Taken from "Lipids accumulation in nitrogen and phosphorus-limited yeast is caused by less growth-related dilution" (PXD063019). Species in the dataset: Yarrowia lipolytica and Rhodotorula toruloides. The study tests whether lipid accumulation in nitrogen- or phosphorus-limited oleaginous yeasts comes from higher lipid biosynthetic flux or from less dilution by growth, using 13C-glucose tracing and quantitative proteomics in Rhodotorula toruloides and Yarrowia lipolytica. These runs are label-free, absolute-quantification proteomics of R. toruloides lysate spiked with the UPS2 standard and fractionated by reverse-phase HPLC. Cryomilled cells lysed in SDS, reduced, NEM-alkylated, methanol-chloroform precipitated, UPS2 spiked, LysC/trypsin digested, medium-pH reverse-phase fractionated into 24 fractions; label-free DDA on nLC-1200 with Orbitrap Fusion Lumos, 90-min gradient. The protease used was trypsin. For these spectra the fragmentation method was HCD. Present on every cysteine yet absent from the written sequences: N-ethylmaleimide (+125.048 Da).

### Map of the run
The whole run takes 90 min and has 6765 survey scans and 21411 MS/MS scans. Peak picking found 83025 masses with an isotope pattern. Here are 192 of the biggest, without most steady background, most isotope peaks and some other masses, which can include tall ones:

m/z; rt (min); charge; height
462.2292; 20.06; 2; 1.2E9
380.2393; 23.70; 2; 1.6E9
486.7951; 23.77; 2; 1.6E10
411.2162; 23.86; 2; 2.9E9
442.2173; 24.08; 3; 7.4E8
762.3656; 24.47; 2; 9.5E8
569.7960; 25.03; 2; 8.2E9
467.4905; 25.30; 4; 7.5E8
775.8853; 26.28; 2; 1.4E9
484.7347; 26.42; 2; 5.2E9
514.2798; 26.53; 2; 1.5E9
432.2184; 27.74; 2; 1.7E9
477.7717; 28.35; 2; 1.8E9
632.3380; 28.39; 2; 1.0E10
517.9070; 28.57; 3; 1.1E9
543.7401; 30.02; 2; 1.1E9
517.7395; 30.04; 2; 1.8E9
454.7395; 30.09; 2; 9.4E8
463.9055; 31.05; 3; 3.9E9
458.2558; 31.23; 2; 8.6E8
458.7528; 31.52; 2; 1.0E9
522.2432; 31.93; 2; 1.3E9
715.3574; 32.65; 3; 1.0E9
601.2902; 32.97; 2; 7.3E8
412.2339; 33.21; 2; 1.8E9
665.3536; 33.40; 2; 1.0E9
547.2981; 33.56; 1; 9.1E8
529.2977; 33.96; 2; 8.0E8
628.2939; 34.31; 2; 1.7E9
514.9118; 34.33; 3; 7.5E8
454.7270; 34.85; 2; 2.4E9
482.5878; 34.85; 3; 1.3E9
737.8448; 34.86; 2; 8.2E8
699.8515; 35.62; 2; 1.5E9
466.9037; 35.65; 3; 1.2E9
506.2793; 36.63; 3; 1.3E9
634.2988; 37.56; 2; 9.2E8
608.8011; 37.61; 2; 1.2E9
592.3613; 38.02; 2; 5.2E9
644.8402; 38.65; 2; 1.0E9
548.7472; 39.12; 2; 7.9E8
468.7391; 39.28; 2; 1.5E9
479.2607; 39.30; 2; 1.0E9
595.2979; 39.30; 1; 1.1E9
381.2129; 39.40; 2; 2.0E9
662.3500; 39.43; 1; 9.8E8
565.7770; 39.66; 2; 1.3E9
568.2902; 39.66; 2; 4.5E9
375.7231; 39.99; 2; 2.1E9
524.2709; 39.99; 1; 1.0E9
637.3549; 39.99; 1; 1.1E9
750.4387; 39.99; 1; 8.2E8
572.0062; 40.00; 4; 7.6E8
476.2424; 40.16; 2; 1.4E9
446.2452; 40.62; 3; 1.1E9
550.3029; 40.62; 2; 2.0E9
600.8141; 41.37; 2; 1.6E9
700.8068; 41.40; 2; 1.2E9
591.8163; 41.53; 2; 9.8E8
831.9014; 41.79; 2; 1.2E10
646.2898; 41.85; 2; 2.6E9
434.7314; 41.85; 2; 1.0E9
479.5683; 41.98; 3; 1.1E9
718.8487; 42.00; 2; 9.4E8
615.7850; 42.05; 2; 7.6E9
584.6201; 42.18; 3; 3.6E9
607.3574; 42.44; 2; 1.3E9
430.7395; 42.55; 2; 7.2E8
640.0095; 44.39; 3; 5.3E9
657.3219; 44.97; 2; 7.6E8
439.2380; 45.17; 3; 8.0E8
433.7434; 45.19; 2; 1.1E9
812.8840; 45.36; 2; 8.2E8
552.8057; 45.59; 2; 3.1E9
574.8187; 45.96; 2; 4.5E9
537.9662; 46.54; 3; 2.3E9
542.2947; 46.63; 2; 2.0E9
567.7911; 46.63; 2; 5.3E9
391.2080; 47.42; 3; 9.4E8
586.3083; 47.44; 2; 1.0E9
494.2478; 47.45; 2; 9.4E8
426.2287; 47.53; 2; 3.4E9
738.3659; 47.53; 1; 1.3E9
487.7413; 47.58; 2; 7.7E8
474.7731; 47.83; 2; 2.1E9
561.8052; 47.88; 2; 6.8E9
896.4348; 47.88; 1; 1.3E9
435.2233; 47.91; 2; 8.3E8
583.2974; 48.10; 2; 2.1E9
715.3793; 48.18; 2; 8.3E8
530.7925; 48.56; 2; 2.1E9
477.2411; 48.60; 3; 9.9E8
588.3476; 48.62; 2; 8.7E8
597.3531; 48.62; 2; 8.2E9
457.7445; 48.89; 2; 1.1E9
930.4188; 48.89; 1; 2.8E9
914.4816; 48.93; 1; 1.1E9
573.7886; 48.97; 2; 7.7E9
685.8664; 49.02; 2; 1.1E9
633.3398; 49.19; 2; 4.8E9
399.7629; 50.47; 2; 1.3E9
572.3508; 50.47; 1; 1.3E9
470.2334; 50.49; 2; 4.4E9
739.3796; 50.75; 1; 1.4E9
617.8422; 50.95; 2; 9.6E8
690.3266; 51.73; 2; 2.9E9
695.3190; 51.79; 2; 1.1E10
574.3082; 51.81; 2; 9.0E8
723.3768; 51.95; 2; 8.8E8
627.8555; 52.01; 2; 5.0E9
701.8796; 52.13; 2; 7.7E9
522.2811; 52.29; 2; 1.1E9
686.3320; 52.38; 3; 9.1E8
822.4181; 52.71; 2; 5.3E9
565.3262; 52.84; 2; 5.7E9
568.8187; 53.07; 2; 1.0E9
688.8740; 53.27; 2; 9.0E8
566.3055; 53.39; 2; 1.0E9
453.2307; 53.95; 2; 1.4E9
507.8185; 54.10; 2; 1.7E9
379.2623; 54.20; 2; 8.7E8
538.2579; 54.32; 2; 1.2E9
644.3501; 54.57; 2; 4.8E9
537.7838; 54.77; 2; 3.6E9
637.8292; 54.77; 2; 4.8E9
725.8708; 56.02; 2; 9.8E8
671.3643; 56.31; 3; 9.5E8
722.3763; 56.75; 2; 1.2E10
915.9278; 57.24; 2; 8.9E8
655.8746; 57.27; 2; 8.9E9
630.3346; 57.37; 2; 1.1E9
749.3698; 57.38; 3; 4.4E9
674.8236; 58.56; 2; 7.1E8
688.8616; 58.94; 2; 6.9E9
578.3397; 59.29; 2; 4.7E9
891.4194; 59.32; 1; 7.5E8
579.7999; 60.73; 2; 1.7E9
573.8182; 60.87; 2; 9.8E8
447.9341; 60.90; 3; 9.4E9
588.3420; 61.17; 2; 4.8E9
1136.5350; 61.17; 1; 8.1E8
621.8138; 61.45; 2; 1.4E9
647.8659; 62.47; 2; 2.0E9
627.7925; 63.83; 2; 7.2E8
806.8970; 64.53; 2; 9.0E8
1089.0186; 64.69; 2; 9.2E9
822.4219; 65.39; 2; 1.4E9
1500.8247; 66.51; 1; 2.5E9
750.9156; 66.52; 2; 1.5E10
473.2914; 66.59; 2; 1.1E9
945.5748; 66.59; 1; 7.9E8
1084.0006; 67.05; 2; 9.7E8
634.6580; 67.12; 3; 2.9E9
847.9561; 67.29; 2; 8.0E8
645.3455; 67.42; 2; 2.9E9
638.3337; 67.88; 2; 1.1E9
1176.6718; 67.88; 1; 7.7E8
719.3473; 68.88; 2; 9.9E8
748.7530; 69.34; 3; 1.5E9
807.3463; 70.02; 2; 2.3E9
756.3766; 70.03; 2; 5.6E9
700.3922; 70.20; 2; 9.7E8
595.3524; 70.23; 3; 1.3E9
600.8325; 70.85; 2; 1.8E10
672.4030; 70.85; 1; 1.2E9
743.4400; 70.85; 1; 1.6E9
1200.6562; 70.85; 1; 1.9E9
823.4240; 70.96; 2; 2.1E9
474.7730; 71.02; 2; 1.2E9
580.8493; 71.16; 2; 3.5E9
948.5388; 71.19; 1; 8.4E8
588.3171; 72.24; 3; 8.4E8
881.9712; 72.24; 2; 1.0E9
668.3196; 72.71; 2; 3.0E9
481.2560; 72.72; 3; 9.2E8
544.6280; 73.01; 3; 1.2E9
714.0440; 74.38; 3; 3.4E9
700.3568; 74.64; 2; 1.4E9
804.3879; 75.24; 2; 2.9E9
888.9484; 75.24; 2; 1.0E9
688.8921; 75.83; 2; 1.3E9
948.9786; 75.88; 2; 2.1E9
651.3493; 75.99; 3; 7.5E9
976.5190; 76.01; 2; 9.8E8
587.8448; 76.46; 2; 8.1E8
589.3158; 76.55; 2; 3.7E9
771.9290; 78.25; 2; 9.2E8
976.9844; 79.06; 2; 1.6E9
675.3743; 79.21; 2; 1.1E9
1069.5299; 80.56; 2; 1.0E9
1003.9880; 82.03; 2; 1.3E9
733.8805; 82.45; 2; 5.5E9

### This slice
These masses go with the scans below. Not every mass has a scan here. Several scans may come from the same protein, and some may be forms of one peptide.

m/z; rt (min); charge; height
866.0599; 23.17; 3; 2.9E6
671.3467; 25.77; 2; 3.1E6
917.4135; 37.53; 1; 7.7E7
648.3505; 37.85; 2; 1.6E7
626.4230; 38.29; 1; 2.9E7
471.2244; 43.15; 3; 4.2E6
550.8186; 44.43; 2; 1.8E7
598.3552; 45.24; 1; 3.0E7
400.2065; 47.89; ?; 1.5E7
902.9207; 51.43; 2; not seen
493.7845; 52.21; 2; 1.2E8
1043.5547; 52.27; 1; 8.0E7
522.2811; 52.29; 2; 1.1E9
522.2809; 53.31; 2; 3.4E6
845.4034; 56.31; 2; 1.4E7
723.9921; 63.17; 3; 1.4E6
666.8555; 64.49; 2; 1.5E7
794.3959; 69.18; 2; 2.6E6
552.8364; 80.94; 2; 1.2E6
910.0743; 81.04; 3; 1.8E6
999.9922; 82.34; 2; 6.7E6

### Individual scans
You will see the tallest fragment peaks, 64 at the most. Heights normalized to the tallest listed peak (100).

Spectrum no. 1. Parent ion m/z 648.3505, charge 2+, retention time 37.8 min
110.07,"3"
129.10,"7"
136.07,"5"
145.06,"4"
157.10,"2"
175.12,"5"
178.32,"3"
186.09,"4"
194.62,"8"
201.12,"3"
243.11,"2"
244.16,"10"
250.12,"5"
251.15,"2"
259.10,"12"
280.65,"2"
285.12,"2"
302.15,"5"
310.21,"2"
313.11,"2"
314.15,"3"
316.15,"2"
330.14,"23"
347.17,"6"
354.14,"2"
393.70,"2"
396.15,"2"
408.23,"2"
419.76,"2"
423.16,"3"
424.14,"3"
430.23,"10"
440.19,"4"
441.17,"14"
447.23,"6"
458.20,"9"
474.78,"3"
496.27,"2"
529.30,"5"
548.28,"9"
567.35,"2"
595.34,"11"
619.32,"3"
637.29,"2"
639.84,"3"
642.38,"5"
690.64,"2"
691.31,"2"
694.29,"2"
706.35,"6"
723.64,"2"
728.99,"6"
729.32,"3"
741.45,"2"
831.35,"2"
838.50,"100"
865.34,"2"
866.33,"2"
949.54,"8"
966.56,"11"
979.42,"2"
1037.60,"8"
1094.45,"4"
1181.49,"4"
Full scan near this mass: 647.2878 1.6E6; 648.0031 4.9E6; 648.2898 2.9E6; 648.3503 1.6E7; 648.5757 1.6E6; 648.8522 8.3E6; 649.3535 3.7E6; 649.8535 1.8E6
Fragment annotation: y2 +PK at 244.16; y4 +GE at 430.23; y5 +V at 529.30; y6 +L at 642.38; y7 +V at 741.45; y8 +P at 838.50; y8++ at 419.76; y9 +Q at 966.56; y10 +A at 1037.60; b2 +SG at 145.06; b3 +N at 259.10; b4 +A at 330.14; b5 +Q at 458.20; y1-H2O at 129.10; y9-NH3 at 949.54; y9-H2O++ at 474.78; b4-NH3 at 313.11; b5-H2O at 440.19; b5-NH3 at 441.17; b7-NH3 at 637.29; a4 at 302.15; p-NH3++ at 639.84; int(VG) at 157.10; int(NA) at 186.09; int(GNA) at 243.11; int(PVL) at 310.21; int(NAQ) at 314.15; int(PVLVGE) at 595.34
Candidate peptides:
1. SGNAQPVLVGEPK | 0.99

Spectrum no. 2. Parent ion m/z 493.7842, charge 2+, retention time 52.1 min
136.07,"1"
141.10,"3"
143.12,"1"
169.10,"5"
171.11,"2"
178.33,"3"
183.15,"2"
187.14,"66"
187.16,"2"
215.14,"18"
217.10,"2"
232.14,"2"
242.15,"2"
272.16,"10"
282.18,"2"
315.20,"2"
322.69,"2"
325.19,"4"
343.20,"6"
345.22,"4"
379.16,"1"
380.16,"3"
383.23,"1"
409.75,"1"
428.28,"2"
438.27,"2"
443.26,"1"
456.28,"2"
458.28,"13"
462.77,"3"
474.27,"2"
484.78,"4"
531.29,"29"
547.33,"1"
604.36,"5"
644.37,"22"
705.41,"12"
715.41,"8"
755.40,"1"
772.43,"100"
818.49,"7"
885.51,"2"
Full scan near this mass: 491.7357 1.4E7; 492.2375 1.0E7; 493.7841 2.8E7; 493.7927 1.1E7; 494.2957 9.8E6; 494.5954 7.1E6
Fragment annotation: y2 +GR at 232.14; y3 +I at 345.22; y4 +E at 474.27; y5 +G at 531.29; y6 +L at 644.37; y6++ at 322.69; y7 +A at 715.41; y8 +G at 772.43; y9 +L at 885.51; y9++ at 443.26; b2 +TL at 215.14; b3 +G at 272.16; b4 +A at 343.20; b5 +L at 456.28; y8-NH3 at 755.40; b4-H2O at 325.19; b5-H2O at 438.27; a2 at 187.14; a4 at 315.20; a5 at 428.28; p-H2O++ at 484.78; int(LG-CO) at 143.12; int(LG) at 171.11; int(LGA) at 242.15
Candidate peptides:
1. TLGALGEIGR | 0.99

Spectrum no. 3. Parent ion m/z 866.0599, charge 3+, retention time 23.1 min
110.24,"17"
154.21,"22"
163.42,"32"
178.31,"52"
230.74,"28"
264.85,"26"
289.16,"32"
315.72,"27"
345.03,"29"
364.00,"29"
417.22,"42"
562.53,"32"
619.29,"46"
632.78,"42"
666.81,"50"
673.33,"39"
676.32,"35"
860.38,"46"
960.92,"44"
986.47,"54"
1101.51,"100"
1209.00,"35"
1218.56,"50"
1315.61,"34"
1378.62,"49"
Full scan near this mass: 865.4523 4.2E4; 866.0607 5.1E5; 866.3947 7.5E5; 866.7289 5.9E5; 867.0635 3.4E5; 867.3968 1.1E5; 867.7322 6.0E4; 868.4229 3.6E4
Fragment annotation: y3 +GGR at 289.16; y4 +Q at 417.22; y6 +QQ at 673.33; y9 +GQQ at 986.47; y10 +D at 1101.51; y11++ +Y at 632.78; y13 +GG at 1378.62; y18++ at 960.92; b6 at 619.29; b7 +G at 676.32; b12 at 1218.56; b14++ +GG at 666.81; p-NH3+++ at 860.38
Candidate peptides:
1. APQHGQGPPQGYGGYDGQQQQQGGR | 0.90

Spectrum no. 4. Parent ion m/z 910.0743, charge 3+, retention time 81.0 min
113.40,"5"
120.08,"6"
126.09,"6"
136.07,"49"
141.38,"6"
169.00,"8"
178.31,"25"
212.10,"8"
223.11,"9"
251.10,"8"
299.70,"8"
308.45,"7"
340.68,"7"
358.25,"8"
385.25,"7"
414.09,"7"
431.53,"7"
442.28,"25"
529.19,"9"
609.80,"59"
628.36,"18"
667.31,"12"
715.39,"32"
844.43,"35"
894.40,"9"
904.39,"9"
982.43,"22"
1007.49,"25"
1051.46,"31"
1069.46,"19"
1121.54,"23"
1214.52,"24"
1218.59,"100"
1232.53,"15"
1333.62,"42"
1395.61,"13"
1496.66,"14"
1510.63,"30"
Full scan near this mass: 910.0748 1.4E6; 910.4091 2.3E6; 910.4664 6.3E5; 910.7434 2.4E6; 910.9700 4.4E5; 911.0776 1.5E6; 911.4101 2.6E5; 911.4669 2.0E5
Fragment annotation: y3 +PLR at 385.25; y4 +G at 442.28; y5 +W at 628.36; y6 +S at 715.39; y7 +E at 844.43; y8 +Y at 1007.49; y9 +N at 1121.54; y10 +P at 1218.59; y10++ at 609.80; y11 +D at 1333.62; y11++ at 667.31; y12 +Y at 1496.66; b8 at 982.43; b9 +S at 1069.46; b10 +Y at 1232.53; b11 +Y at 1395.61; b12 +D at 1510.63; b9-H2O at 1051.46; b10-H2O at 1214.52; p-NH3+++ at 904.39; int(PN) at 212.10; int(SY-CO) at 223.11; int(SY) at 251.10; int(SYYD) at 529.19; immonium F at 120.08; immonium Y at 136.07
Candidate peptides:
1. TYHTFNFASYYDPNYESWGPLR | 0.99

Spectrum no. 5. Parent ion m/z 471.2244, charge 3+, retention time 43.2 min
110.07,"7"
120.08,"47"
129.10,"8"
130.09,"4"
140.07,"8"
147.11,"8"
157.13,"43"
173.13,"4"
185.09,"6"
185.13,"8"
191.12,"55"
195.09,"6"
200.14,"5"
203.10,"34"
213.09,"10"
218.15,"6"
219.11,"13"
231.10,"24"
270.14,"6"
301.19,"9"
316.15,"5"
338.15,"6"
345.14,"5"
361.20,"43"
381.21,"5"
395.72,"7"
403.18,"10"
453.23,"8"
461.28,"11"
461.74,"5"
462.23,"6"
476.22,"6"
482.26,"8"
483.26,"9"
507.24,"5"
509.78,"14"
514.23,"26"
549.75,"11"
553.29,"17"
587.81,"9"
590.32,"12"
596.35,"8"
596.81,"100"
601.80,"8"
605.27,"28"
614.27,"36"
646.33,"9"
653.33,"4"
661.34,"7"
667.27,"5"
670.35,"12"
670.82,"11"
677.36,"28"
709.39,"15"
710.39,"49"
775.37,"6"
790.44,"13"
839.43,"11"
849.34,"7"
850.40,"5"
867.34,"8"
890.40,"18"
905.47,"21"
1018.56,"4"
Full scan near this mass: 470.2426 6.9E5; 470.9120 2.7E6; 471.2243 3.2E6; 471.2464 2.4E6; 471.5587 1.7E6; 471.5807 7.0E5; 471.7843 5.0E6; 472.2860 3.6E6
Fragment annotation: y2 +WR at 361.20; y3 +D at 476.22; y5 +GL at 646.33; y6 +E at 775.37; y7 +D at 890.40; y8++ +H at 514.23; y9++ +A at 549.75; y10++ +E at 614.27; y11++ +I at 670.82; b2 +AI at 185.13; y10-H2O++ at 605.27; b8-H2O++ at 403.18; a2 at 157.13; int(EAH) at 338.15; immonium H at 110.07
Candidate peptides:
1. AIEAHDEGLDWR | 0.99
Probable co-eluting peptide: AFSSLDLSEGTRK, 3+, precursor 470.91. Ions: y1 at 147.11; b2 at 219.11; y4 at 461.28; y5 at 590.32; y6 at 677.36; y7 at 790.44; y8 at 905.47; y9 at 1018.56

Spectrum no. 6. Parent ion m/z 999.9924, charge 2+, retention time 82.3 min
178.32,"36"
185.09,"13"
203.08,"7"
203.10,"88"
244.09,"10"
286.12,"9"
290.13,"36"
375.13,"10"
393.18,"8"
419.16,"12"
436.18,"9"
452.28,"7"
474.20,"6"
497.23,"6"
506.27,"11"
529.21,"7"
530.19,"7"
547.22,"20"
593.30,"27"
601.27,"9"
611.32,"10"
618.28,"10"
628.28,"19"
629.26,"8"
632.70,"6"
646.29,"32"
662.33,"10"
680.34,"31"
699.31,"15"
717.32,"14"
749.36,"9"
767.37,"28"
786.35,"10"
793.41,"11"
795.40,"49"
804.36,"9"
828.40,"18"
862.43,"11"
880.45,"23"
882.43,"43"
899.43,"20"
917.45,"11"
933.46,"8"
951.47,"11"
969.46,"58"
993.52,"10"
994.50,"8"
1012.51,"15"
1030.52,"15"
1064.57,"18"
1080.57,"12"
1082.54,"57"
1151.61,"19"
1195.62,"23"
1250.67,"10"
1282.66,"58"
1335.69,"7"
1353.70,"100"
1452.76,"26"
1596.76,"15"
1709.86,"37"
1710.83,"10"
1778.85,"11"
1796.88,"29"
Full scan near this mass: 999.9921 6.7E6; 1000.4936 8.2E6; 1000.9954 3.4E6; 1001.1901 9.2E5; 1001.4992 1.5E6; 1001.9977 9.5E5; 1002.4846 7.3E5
Fragment annotation: y2 +PS at 203.10; y3 +S at 290.13; y8 at 795.40; y9 +S at 882.43; y10 +S at 969.46; y11 +L at 1082.54; y12 +L at 1195.62; y13 +S at 1282.66; y14 +A at 1353.70; y15 +V at 1452.76; b4 at 419.16; b5 +Q at 547.22; b6 +V at 646.29; b7 +A at 717.32; b8 +S at 804.36; b10 +LL at 1030.52; b16 at 1596.76; b17 +L at 1709.86; b18 +S at 1796.88; y2-H2O at 185.09; y6-H2O at 593.30; y7-H2O at 680.34; y14-H2O at 1335.69; b3-H2O at 286.12; b5-H2O at 529.21; b5-NH3 at 530.19; b6-H2O at 628.28; b6-NH3 at 629.26; b7-H2O at 699.31; b8-H2O at 786.35; b9-H2O at 899.43; b10-H2O at 1012.51; b18-H2O at 1778.85; int(DQ) at 244.09; int(MDQ) at 375.13; int(PSHA) at 393.18; int(MDQV) at 474.20; int(PSHAL) at 506.27
Candidate peptides:
1. ATMDQVASLLSSPSHALSPS | 0.65
2. ATMDQVASLLSSPSHAISPS | 0.30
These differ only by I and L, which have the same mass.

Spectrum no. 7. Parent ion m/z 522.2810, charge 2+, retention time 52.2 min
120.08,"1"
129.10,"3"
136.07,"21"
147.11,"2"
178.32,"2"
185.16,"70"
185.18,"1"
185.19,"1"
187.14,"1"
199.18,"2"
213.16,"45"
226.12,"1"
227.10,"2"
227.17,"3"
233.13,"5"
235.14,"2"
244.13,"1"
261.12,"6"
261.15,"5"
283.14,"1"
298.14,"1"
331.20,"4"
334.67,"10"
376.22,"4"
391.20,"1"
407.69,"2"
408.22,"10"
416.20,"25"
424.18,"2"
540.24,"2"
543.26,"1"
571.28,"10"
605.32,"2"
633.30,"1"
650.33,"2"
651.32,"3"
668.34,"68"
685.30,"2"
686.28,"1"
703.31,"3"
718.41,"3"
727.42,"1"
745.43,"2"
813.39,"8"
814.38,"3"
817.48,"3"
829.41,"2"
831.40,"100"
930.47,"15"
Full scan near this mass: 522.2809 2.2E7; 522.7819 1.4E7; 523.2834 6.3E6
Fragment annotation: y1 +K at 147.11; y2 +N at 261.15; y3 +F at 408.22; y4 +Y at 571.28; y5 +P at 668.34; y5++ at 334.67; y6 +Y at 831.40; y6++ at 416.20; y7 +V at 930.47; b2 +IV at 213.16; b3 +Y at 376.22; y1-H2O at 129.10; y2-NH3 at 244.13; y3-NH3 at 391.20; y5-NH3 at 651.32; y6-NH3 at 814.38; y6-NH3++ at 407.69; a2 at 185.16; int(YP-CO) at 233.13; int(YP) at 261.12; int(YPY) at 424.18; immonium F at 120.08; immonium Y at 136.07
Candidate peptides:
1. IVYPYFNK | 0.99

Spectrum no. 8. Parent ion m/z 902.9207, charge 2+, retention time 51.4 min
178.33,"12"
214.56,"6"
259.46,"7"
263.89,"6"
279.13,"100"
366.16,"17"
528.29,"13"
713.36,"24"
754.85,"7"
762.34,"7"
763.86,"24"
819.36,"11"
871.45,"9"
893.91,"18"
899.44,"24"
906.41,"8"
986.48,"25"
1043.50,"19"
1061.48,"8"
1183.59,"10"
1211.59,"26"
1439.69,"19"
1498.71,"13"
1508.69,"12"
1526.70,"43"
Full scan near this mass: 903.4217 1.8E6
Fragment annotation: y2 +PY at 279.13; y3 +S at 366.16; y8 at 762.34; y9 +G at 819.36; b6 at 528.29; b8 +GQ at 713.36; b9 +W at 899.44; b10 +S at 986.48; b11 +G at 1043.50; b13 +PA at 1211.59; b16 +GGN at 1439.69; b17 +S at 1526.70; b17++ at 763.86; b17-H2O at 1508.69; b17-H2O++ at 754.85; a9 at 871.45; a13 at 1183.59; a17 at 1498.71; p-H2O++ at 893.91
Candidate peptides:
1. SRGGGLGQWSGPAGGNSPY | 0.90

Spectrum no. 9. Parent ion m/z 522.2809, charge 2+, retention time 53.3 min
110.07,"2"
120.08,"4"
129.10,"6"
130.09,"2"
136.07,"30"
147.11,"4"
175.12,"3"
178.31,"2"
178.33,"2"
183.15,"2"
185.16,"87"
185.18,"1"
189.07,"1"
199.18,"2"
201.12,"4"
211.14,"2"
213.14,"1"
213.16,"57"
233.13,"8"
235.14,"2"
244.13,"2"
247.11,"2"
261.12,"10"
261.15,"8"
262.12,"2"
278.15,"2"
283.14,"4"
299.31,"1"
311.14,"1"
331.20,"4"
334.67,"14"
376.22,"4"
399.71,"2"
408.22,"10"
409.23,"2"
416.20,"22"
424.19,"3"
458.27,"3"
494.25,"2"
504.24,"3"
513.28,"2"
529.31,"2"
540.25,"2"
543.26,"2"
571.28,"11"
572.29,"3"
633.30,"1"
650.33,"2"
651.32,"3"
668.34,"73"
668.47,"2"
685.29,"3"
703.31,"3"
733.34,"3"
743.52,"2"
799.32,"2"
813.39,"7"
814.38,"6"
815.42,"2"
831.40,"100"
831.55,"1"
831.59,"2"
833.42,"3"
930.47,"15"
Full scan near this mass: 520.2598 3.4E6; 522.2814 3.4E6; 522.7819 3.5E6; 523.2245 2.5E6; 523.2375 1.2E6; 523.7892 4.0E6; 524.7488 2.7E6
Same precursor as scan 7. The peaks in common include scan 7's y2, y3, y4, y5, y5++, y6, y6++ and y7.
Fragment annotation: y1 +K at 147.11; y2 +N at 261.15; y3 +F at 408.22; y4 +Y at 571.28; y5 +P at 668.34; y5++ at 334.67; y6 +Y at 831.40; y6++ at 416.20; y7 +V at 930.47; b2 +IV at 213.16; b3 +Y at 376.22; y1-H2O at 129.10; y1-NH3 at 130.09; y2-NH3 at 244.13; y6-NH3 at 814.38; a2 at 185.16; p-H2O++ at 513.28; int(YP-CO) at 233.13; int(YP) at 261.12; int(YF-CO) at 283.14; int(YF) at 311.14; int(YPY) at 424.19; immonium F at 120.08; immonium Y at 136.07
Candidate peptides:
1. IVYPYFNK | 0.99

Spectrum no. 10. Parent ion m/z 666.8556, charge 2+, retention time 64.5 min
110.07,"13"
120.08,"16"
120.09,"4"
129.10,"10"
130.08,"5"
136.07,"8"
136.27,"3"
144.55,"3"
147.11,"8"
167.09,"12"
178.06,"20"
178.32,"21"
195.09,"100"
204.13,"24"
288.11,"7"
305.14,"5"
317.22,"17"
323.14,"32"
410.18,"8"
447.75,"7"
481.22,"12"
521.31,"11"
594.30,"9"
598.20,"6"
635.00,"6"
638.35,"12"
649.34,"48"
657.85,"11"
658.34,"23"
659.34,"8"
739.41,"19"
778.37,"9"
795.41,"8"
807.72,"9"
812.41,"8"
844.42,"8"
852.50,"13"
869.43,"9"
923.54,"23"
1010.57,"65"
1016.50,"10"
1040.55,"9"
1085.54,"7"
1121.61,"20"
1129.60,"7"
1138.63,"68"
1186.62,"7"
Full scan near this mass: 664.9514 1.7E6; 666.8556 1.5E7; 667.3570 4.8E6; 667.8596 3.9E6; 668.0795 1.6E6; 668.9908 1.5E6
Fragment annotation: y1 +K at 147.11; y2 +G at 204.13; y3 +L at 317.22; y5 +GF at 521.31; y7 +AF at 739.41; y8 +L at 852.50; y9 +A at 923.54; y10 +S at 1010.57; y11 +Q at 1138.63; y12++ +H at 638.35; b2 +GH at 195.09; b3 +Q at 323.14; b4 +S at 410.18; b5 +A at 481.22; b6 +L at 594.30; b8 +AF at 812.41; b9 +G at 869.43; b10 +F at 1016.50; b11 +L at 1129.60; b12 +G at 1186.62; y1-H2O at 129.10; y1-NH3 at 130.08; y11-NH3 at 1121.61; b3-H2O at 305.14; a2 at 167.09; p-H2O++ at 657.85; p-NH3++ at 658.34; immonium H at 110.07; immonium F at 120.08
Candidate peptides:
1. GHQSALAFGFLGK | 0.99

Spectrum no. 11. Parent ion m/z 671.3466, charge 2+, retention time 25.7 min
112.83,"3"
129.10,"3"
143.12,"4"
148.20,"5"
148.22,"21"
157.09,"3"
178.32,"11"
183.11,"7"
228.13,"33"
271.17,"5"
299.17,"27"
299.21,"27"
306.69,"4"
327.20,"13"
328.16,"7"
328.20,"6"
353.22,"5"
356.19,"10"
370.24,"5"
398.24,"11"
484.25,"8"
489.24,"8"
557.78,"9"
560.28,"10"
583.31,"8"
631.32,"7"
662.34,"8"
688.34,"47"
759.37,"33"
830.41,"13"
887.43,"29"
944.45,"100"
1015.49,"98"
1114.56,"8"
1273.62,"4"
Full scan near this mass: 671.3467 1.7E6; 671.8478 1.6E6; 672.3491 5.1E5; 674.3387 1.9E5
Fragment annotation: y5 at 489.24; y6 +A at 560.28; y7 +A at 631.32; y8 +G at 688.34; y9 +A at 759.37; y10 +A at 830.41; y11 +G at 887.43; y12 +G at 944.45; y13 +A at 1015.49; y14 +V at 1114.56; y14++ at 557.78; b2 +VG at 157.09; b3 +A at 228.13; b4 +V at 327.20; b5 +A at 398.24; b8 +GGA at 583.31; a2 at 129.10; a4 at 299.21; a5 at 370.24; p-H2O++ at 662.34; int(GAVA) at 299.17
Candidate peptides:
1. VGAVAGGAAGAAGEAGR | 0.99

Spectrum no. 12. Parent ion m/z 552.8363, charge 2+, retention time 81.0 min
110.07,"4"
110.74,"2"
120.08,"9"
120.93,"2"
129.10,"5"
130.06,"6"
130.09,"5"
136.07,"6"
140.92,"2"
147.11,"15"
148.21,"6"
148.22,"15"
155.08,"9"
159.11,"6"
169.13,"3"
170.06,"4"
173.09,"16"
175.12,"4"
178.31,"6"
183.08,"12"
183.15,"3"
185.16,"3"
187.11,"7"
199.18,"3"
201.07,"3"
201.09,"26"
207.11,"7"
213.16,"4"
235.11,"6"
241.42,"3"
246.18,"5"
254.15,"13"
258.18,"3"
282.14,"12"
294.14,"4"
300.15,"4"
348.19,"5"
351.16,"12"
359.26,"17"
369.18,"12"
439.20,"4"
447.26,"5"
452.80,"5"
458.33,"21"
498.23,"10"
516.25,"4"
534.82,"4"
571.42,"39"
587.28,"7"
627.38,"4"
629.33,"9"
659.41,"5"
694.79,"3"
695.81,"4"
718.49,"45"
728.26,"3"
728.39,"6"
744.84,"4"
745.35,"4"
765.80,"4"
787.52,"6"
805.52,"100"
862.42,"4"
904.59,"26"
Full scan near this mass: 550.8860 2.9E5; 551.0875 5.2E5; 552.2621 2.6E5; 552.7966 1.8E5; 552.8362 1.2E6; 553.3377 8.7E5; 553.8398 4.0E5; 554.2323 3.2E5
Fragment annotation: y1 +K at 147.11; y2 +V at 246.18; y3 +L at 359.26; y4 +V at 458.33; y5 +L at 571.42; y6 +F at 718.49; y7 +S at 805.52; y8 +V at 904.59; y8++ at 452.80; b2 +EA at 201.09; b3 +V at 300.15; y1-H2O at 129.10; y1-NH3 at 130.09; y7-H2O at 787.52; b2-H2O at 183.08; b3-H2O at 282.14; b4-H2O at 369.18; b5-H2O at 516.25; b6-H2O at 629.33; b7-H2O at 728.39; a2 at 173.09; int(VS-CO) at 159.11; int(LV-CO) at 185.16; int(VS) at 187.11; int(SF-CO) at 207.11; int(LV) at 213.16; int(SF) at 235.11; int(SFL) at 348.19; int(VSFL) at 447.26; immonium F at 120.08
Candidate peptides:
1. EAVSFLVLVK | 0.99

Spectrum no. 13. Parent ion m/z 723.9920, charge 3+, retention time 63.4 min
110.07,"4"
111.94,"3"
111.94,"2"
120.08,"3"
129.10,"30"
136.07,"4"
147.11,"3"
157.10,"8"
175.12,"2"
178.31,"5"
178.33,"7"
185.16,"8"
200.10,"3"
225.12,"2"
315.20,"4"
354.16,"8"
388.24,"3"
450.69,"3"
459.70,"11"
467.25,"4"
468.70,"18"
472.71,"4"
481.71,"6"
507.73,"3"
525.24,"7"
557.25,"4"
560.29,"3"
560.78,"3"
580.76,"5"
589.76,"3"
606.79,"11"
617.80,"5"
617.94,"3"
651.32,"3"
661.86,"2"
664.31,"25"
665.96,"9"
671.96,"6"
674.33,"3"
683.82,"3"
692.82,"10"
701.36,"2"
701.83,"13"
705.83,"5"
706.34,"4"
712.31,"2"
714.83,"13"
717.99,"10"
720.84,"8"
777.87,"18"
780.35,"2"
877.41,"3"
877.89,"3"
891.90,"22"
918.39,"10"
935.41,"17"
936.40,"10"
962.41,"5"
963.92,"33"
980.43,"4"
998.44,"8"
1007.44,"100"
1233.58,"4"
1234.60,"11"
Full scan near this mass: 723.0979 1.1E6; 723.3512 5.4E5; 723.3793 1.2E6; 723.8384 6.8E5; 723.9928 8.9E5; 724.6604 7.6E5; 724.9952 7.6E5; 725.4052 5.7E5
Fragment annotation: y1 +R at 175.12; y3 +GR at 388.24; y5 +GD at 560.29; y8++ +CPE at 507.73; y9++ +V at 557.25; y10++ +V at 606.79; y11++ +D at 664.31; y12++ +I at 720.84; y13++ +N at 777.87; y14++ +C at 891.90; y15++ +S at 935.41; y16++ +G at 963.92; y17++ +S at 1007.44; y17+++ at 671.96; b2 +GV at 157.10; b18++ at 998.44; a2 at 129.10; p-H2O+++ at 717.99
Candidate peptides:
1. GVSGSCNIDVVCPEGDGRR | 0.99

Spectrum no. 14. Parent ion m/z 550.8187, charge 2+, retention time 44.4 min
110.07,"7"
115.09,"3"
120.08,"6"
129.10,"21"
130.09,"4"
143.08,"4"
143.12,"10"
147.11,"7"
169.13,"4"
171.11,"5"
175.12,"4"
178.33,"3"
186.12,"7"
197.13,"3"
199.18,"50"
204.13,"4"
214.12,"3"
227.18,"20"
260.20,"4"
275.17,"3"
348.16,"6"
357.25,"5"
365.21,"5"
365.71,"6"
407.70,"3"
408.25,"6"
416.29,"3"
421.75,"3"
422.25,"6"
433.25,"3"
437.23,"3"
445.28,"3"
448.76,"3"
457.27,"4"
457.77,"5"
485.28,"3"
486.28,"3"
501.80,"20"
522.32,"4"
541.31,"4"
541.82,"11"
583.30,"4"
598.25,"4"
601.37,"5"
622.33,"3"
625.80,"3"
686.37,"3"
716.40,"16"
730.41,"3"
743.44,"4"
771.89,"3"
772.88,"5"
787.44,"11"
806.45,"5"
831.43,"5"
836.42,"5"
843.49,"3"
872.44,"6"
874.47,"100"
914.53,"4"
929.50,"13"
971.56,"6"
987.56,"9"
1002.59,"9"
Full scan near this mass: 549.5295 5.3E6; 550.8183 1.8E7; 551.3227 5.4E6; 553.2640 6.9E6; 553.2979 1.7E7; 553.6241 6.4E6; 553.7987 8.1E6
Fragment annotation: y1 +K at 147.11; y2 +I at 260.20; y4 +GV at 416.29; y6 +NA at 601.37; y7 +D at 716.40; y8 +A at 787.44; y9 +S at 874.47; y10 +L at 987.56; b2 +LL at 227.18; y1-H2O at 129.10; y1-NH3 at 130.09; y10-H2O++ at 485.28; a2 at 199.18; p-H2O++ at 541.82
Candidate peptides:
1. LLSADNAGVIK | 0.99

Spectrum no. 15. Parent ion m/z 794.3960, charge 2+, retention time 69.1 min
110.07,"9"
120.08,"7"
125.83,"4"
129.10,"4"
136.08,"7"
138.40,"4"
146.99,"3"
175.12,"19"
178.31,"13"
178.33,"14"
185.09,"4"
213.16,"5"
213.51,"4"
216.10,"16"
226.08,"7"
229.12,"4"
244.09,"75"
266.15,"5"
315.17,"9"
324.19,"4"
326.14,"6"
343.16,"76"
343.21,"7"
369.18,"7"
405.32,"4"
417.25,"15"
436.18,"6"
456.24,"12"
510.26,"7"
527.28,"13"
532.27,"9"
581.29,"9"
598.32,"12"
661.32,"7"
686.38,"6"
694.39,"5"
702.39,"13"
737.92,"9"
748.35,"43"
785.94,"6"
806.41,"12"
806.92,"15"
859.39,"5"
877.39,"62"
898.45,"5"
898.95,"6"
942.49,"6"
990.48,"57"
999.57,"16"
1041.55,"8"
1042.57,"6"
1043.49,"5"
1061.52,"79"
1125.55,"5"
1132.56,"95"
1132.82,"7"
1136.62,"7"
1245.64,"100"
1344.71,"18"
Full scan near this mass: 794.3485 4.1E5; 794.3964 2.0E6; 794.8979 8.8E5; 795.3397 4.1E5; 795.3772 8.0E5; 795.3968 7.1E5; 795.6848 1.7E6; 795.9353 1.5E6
Fragment annotation: y1 +R at 175.12; y3 +LE at 417.25; y4 +D at 532.27; y5 +E at 661.32; y6 +S at 748.35; y7 +E at 877.39; y8 +L at 990.48; y9 +A at 1061.52; y10 +A at 1132.56; y11 +L at 1245.64; y12 +V at 1344.71; b2 +NE at 244.09; b3 +V at 343.16; b4 +L at 456.24; b5 +A at 527.28; b6 +A at 598.32; y7-H2O at 859.39; y9-H2O at 1043.49; b2-H2O at 226.08; b3-NH3 at 326.14; b5-NH3 at 510.26; b6-NH3 at 581.29; b7-NH3 at 694.39; a2 at 216.10; a3 at 315.17; int(VL) at 213.16
Candidate peptides:
1. NEVLAALESEDLER | 0.99

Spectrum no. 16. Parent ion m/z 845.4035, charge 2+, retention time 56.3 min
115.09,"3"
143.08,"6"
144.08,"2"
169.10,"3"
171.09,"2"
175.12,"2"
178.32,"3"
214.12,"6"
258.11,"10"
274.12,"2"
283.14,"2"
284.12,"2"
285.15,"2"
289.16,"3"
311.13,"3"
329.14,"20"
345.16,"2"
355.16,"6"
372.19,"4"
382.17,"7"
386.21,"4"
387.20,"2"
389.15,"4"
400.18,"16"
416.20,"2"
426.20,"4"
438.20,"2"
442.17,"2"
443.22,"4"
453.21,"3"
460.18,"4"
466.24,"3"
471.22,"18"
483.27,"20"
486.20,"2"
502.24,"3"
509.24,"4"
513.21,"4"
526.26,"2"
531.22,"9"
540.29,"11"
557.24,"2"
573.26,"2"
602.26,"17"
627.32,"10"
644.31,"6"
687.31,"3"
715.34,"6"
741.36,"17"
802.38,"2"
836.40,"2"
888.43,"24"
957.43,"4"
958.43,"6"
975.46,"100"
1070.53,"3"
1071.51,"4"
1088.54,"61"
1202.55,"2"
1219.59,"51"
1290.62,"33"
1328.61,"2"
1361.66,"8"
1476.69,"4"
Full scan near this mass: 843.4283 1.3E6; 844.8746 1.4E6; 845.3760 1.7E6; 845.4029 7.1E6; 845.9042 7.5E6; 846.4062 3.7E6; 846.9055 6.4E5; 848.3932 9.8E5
Fragment annotation: y1 +R at 175.12; y3 +GG at 289.16; y4 +P at 386.21; y5 +P at 483.27; y6 +G at 540.29; y7 +S at 627.32; y8 +N at 741.36; y9 +F at 888.43; y10 +S at 975.46; y11 +I at 1088.54; y12 +M at 1219.59; y13 +A at 1290.62; y14 +A at 1361.66; y15 +D at 1476.69; b2 +AA at 143.08; b3 +A at 214.12; b4 +D at 329.14; b5 +A at 400.18; b6 +A at 471.22; b7 +M at 602.26; b8 +I at 715.34; b9 +S at 802.38; y5-NH3 at 466.24; y10-NH3 at 958.43; y11-H2O at 1070.53; y11-NH3 at 1071.51; y12-NH3 at 1202.55; b4-H2O at 311.13; b5-H2O at 382.17; b6-H2O at 453.21; a2 at 115.09; a5 at 372.19; a6 at 443.22; p-H2O++ at 836.40; int(AAD) at 258.11; int(AAM) at 274.12; int(AAMI) at 387.20; int(DAAM) at 389.15
Candidate peptides:
1. AAADAAMISFNSGPPGGR | 0.99

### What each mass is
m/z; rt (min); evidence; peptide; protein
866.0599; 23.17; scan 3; APQHGQGPPQGYGGYDGQQQQQGGR; Polyadenylation factor subunit 2 (A0A0K3CFR4)
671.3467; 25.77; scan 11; VGAVAGGAAGAAGEAGR; BY PROTMAP: gi|472581057|gb|EMS18812.1| ubiquitin-protein ligase Sel1/Ubx2 [Rhodosporidium toruloides NP11] gi|647403173|emb|CDR49331.1| RHTO0S25e01464g1_1 [Rhodosporidium toruloides] (A0A0K3CJR6)
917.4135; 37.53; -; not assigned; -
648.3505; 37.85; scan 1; SGNAQPVLVGEPK; FGENESH: predicted gene_5.471 protein (A0A0K3CEW5)
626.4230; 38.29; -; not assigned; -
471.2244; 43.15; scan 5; AIEAHDEGLDWR; BY PROTMAP: gi|472581057|gb|EMS18812.1| ubiquitin-protein ligase Sel1/Ubx2 [Rhodosporidium toruloides NP11] gi|647403173|emb|CDR49331.1| RHTO0S25e01464g1_1 [Rhodosporidium toruloides] (A0A0K3CJR6)
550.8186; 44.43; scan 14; LLSADNAGVIK; Polyadenylation factor subunit 2 (A0A0K3CFR4)
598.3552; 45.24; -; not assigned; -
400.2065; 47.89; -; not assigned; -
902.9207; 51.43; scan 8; SRGGGLGQWSGPAGGNSPY; Mechanosensitive ion channel protein (A0A0K3CB35)
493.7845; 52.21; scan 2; TLGALGEIGR; Proteophosphoglycan ppg4 (A0A0K3CI75)
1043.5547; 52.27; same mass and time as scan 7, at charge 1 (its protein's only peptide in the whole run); IVYPYFNK; FGENESH: predicted gene_3.229 protein (A0A0K3CBB0) (rests on one peptide)
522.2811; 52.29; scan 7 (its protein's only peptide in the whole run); IVYPYFNK; FGENESH: predicted gene_3.229 protein (A0A0K3CBB0) (rests on one peptide)
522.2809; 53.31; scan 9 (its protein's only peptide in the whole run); IVYPYFNK; FGENESH: predicted gene_3.229 protein (A0A0K3CBB0) (rests on one peptide)
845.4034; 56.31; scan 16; AAADAAMISFNSGPPGGR; BY PROTMAP: gi|472581057|gb|EMS18812.1| ubiquitin-protein ligase Sel1/Ubx2 [Rhodosporidium toruloides NP11] gi|647403173|emb|CDR49331.1| RHTO0S25e01464g1_1 [Rhodosporidium toruloides] (A0A0K3CJR6)
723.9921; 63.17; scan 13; GVSGSCNIDVVCPEGDGRR; Protease 1 (P15636) of Achromobacter lyticus, a contaminant
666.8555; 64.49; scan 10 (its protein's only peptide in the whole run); GHQSALAFGFLGK; purine-nucleoside phosphorylase (A0A2T0A691) (rests on one peptide)
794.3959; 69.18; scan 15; NEVLAALESEDLER; FGENESH: predicted gene_5.471 protein (A0A0K3CEW5)
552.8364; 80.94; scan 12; EAVSFLVLVK; dihydrolipoyllysine-residue succinyltransferase (A0A2T0AFC5)
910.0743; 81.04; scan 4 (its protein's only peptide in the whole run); TYHTFNFASYYDPNYESWGPLR; BY PROTMAP: gi|342321538|gb|EGU13471.1| Pirin domain-containing protein [Rhodotorula glutinis ATCC 204091] (A0A0K3CHY7) (rests on one peptide)
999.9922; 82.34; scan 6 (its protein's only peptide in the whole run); ATMDQVASLLSSPSHALSPS (I or L uncertain); RHTO0S02e01508g1_1 (A0A061AFS0) (rests on one peptide)

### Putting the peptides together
- Scans 1 and 15: 2 peptides of FGENESH: predicted gene_5.471 protein (FGENESH: predicted gene_5.471, A0A0K3CEW5). These scans cover residues 108-121 and 405-417 of its 664 residues.
- Scans 3 and 14: 2 peptides of Polyadenylation factor subunit 2 (FGENESH: predicted gene_7.24, A0A0K3CFR4). These scans cover residues 190-200 and 553-577 of its 633 residues.
- Scans 5, 11 and 16: 3 peptides of BY PROTMAP: gi|472581057|gb|EMS18812.1| ubiquitin-protein ligase Sel1/Ubx2 [Rhodosporidium toruloides NP11] gi|647403173|emb|CDR49331.1| RHTO0S25e01464g1_1 [Rhodosporidium toruloides] (FGENESH: predicted gene_9.370, A0A0K3CJR6). These scans cover residues 350-367, 932-948 and 953-964 of its 1080 residues.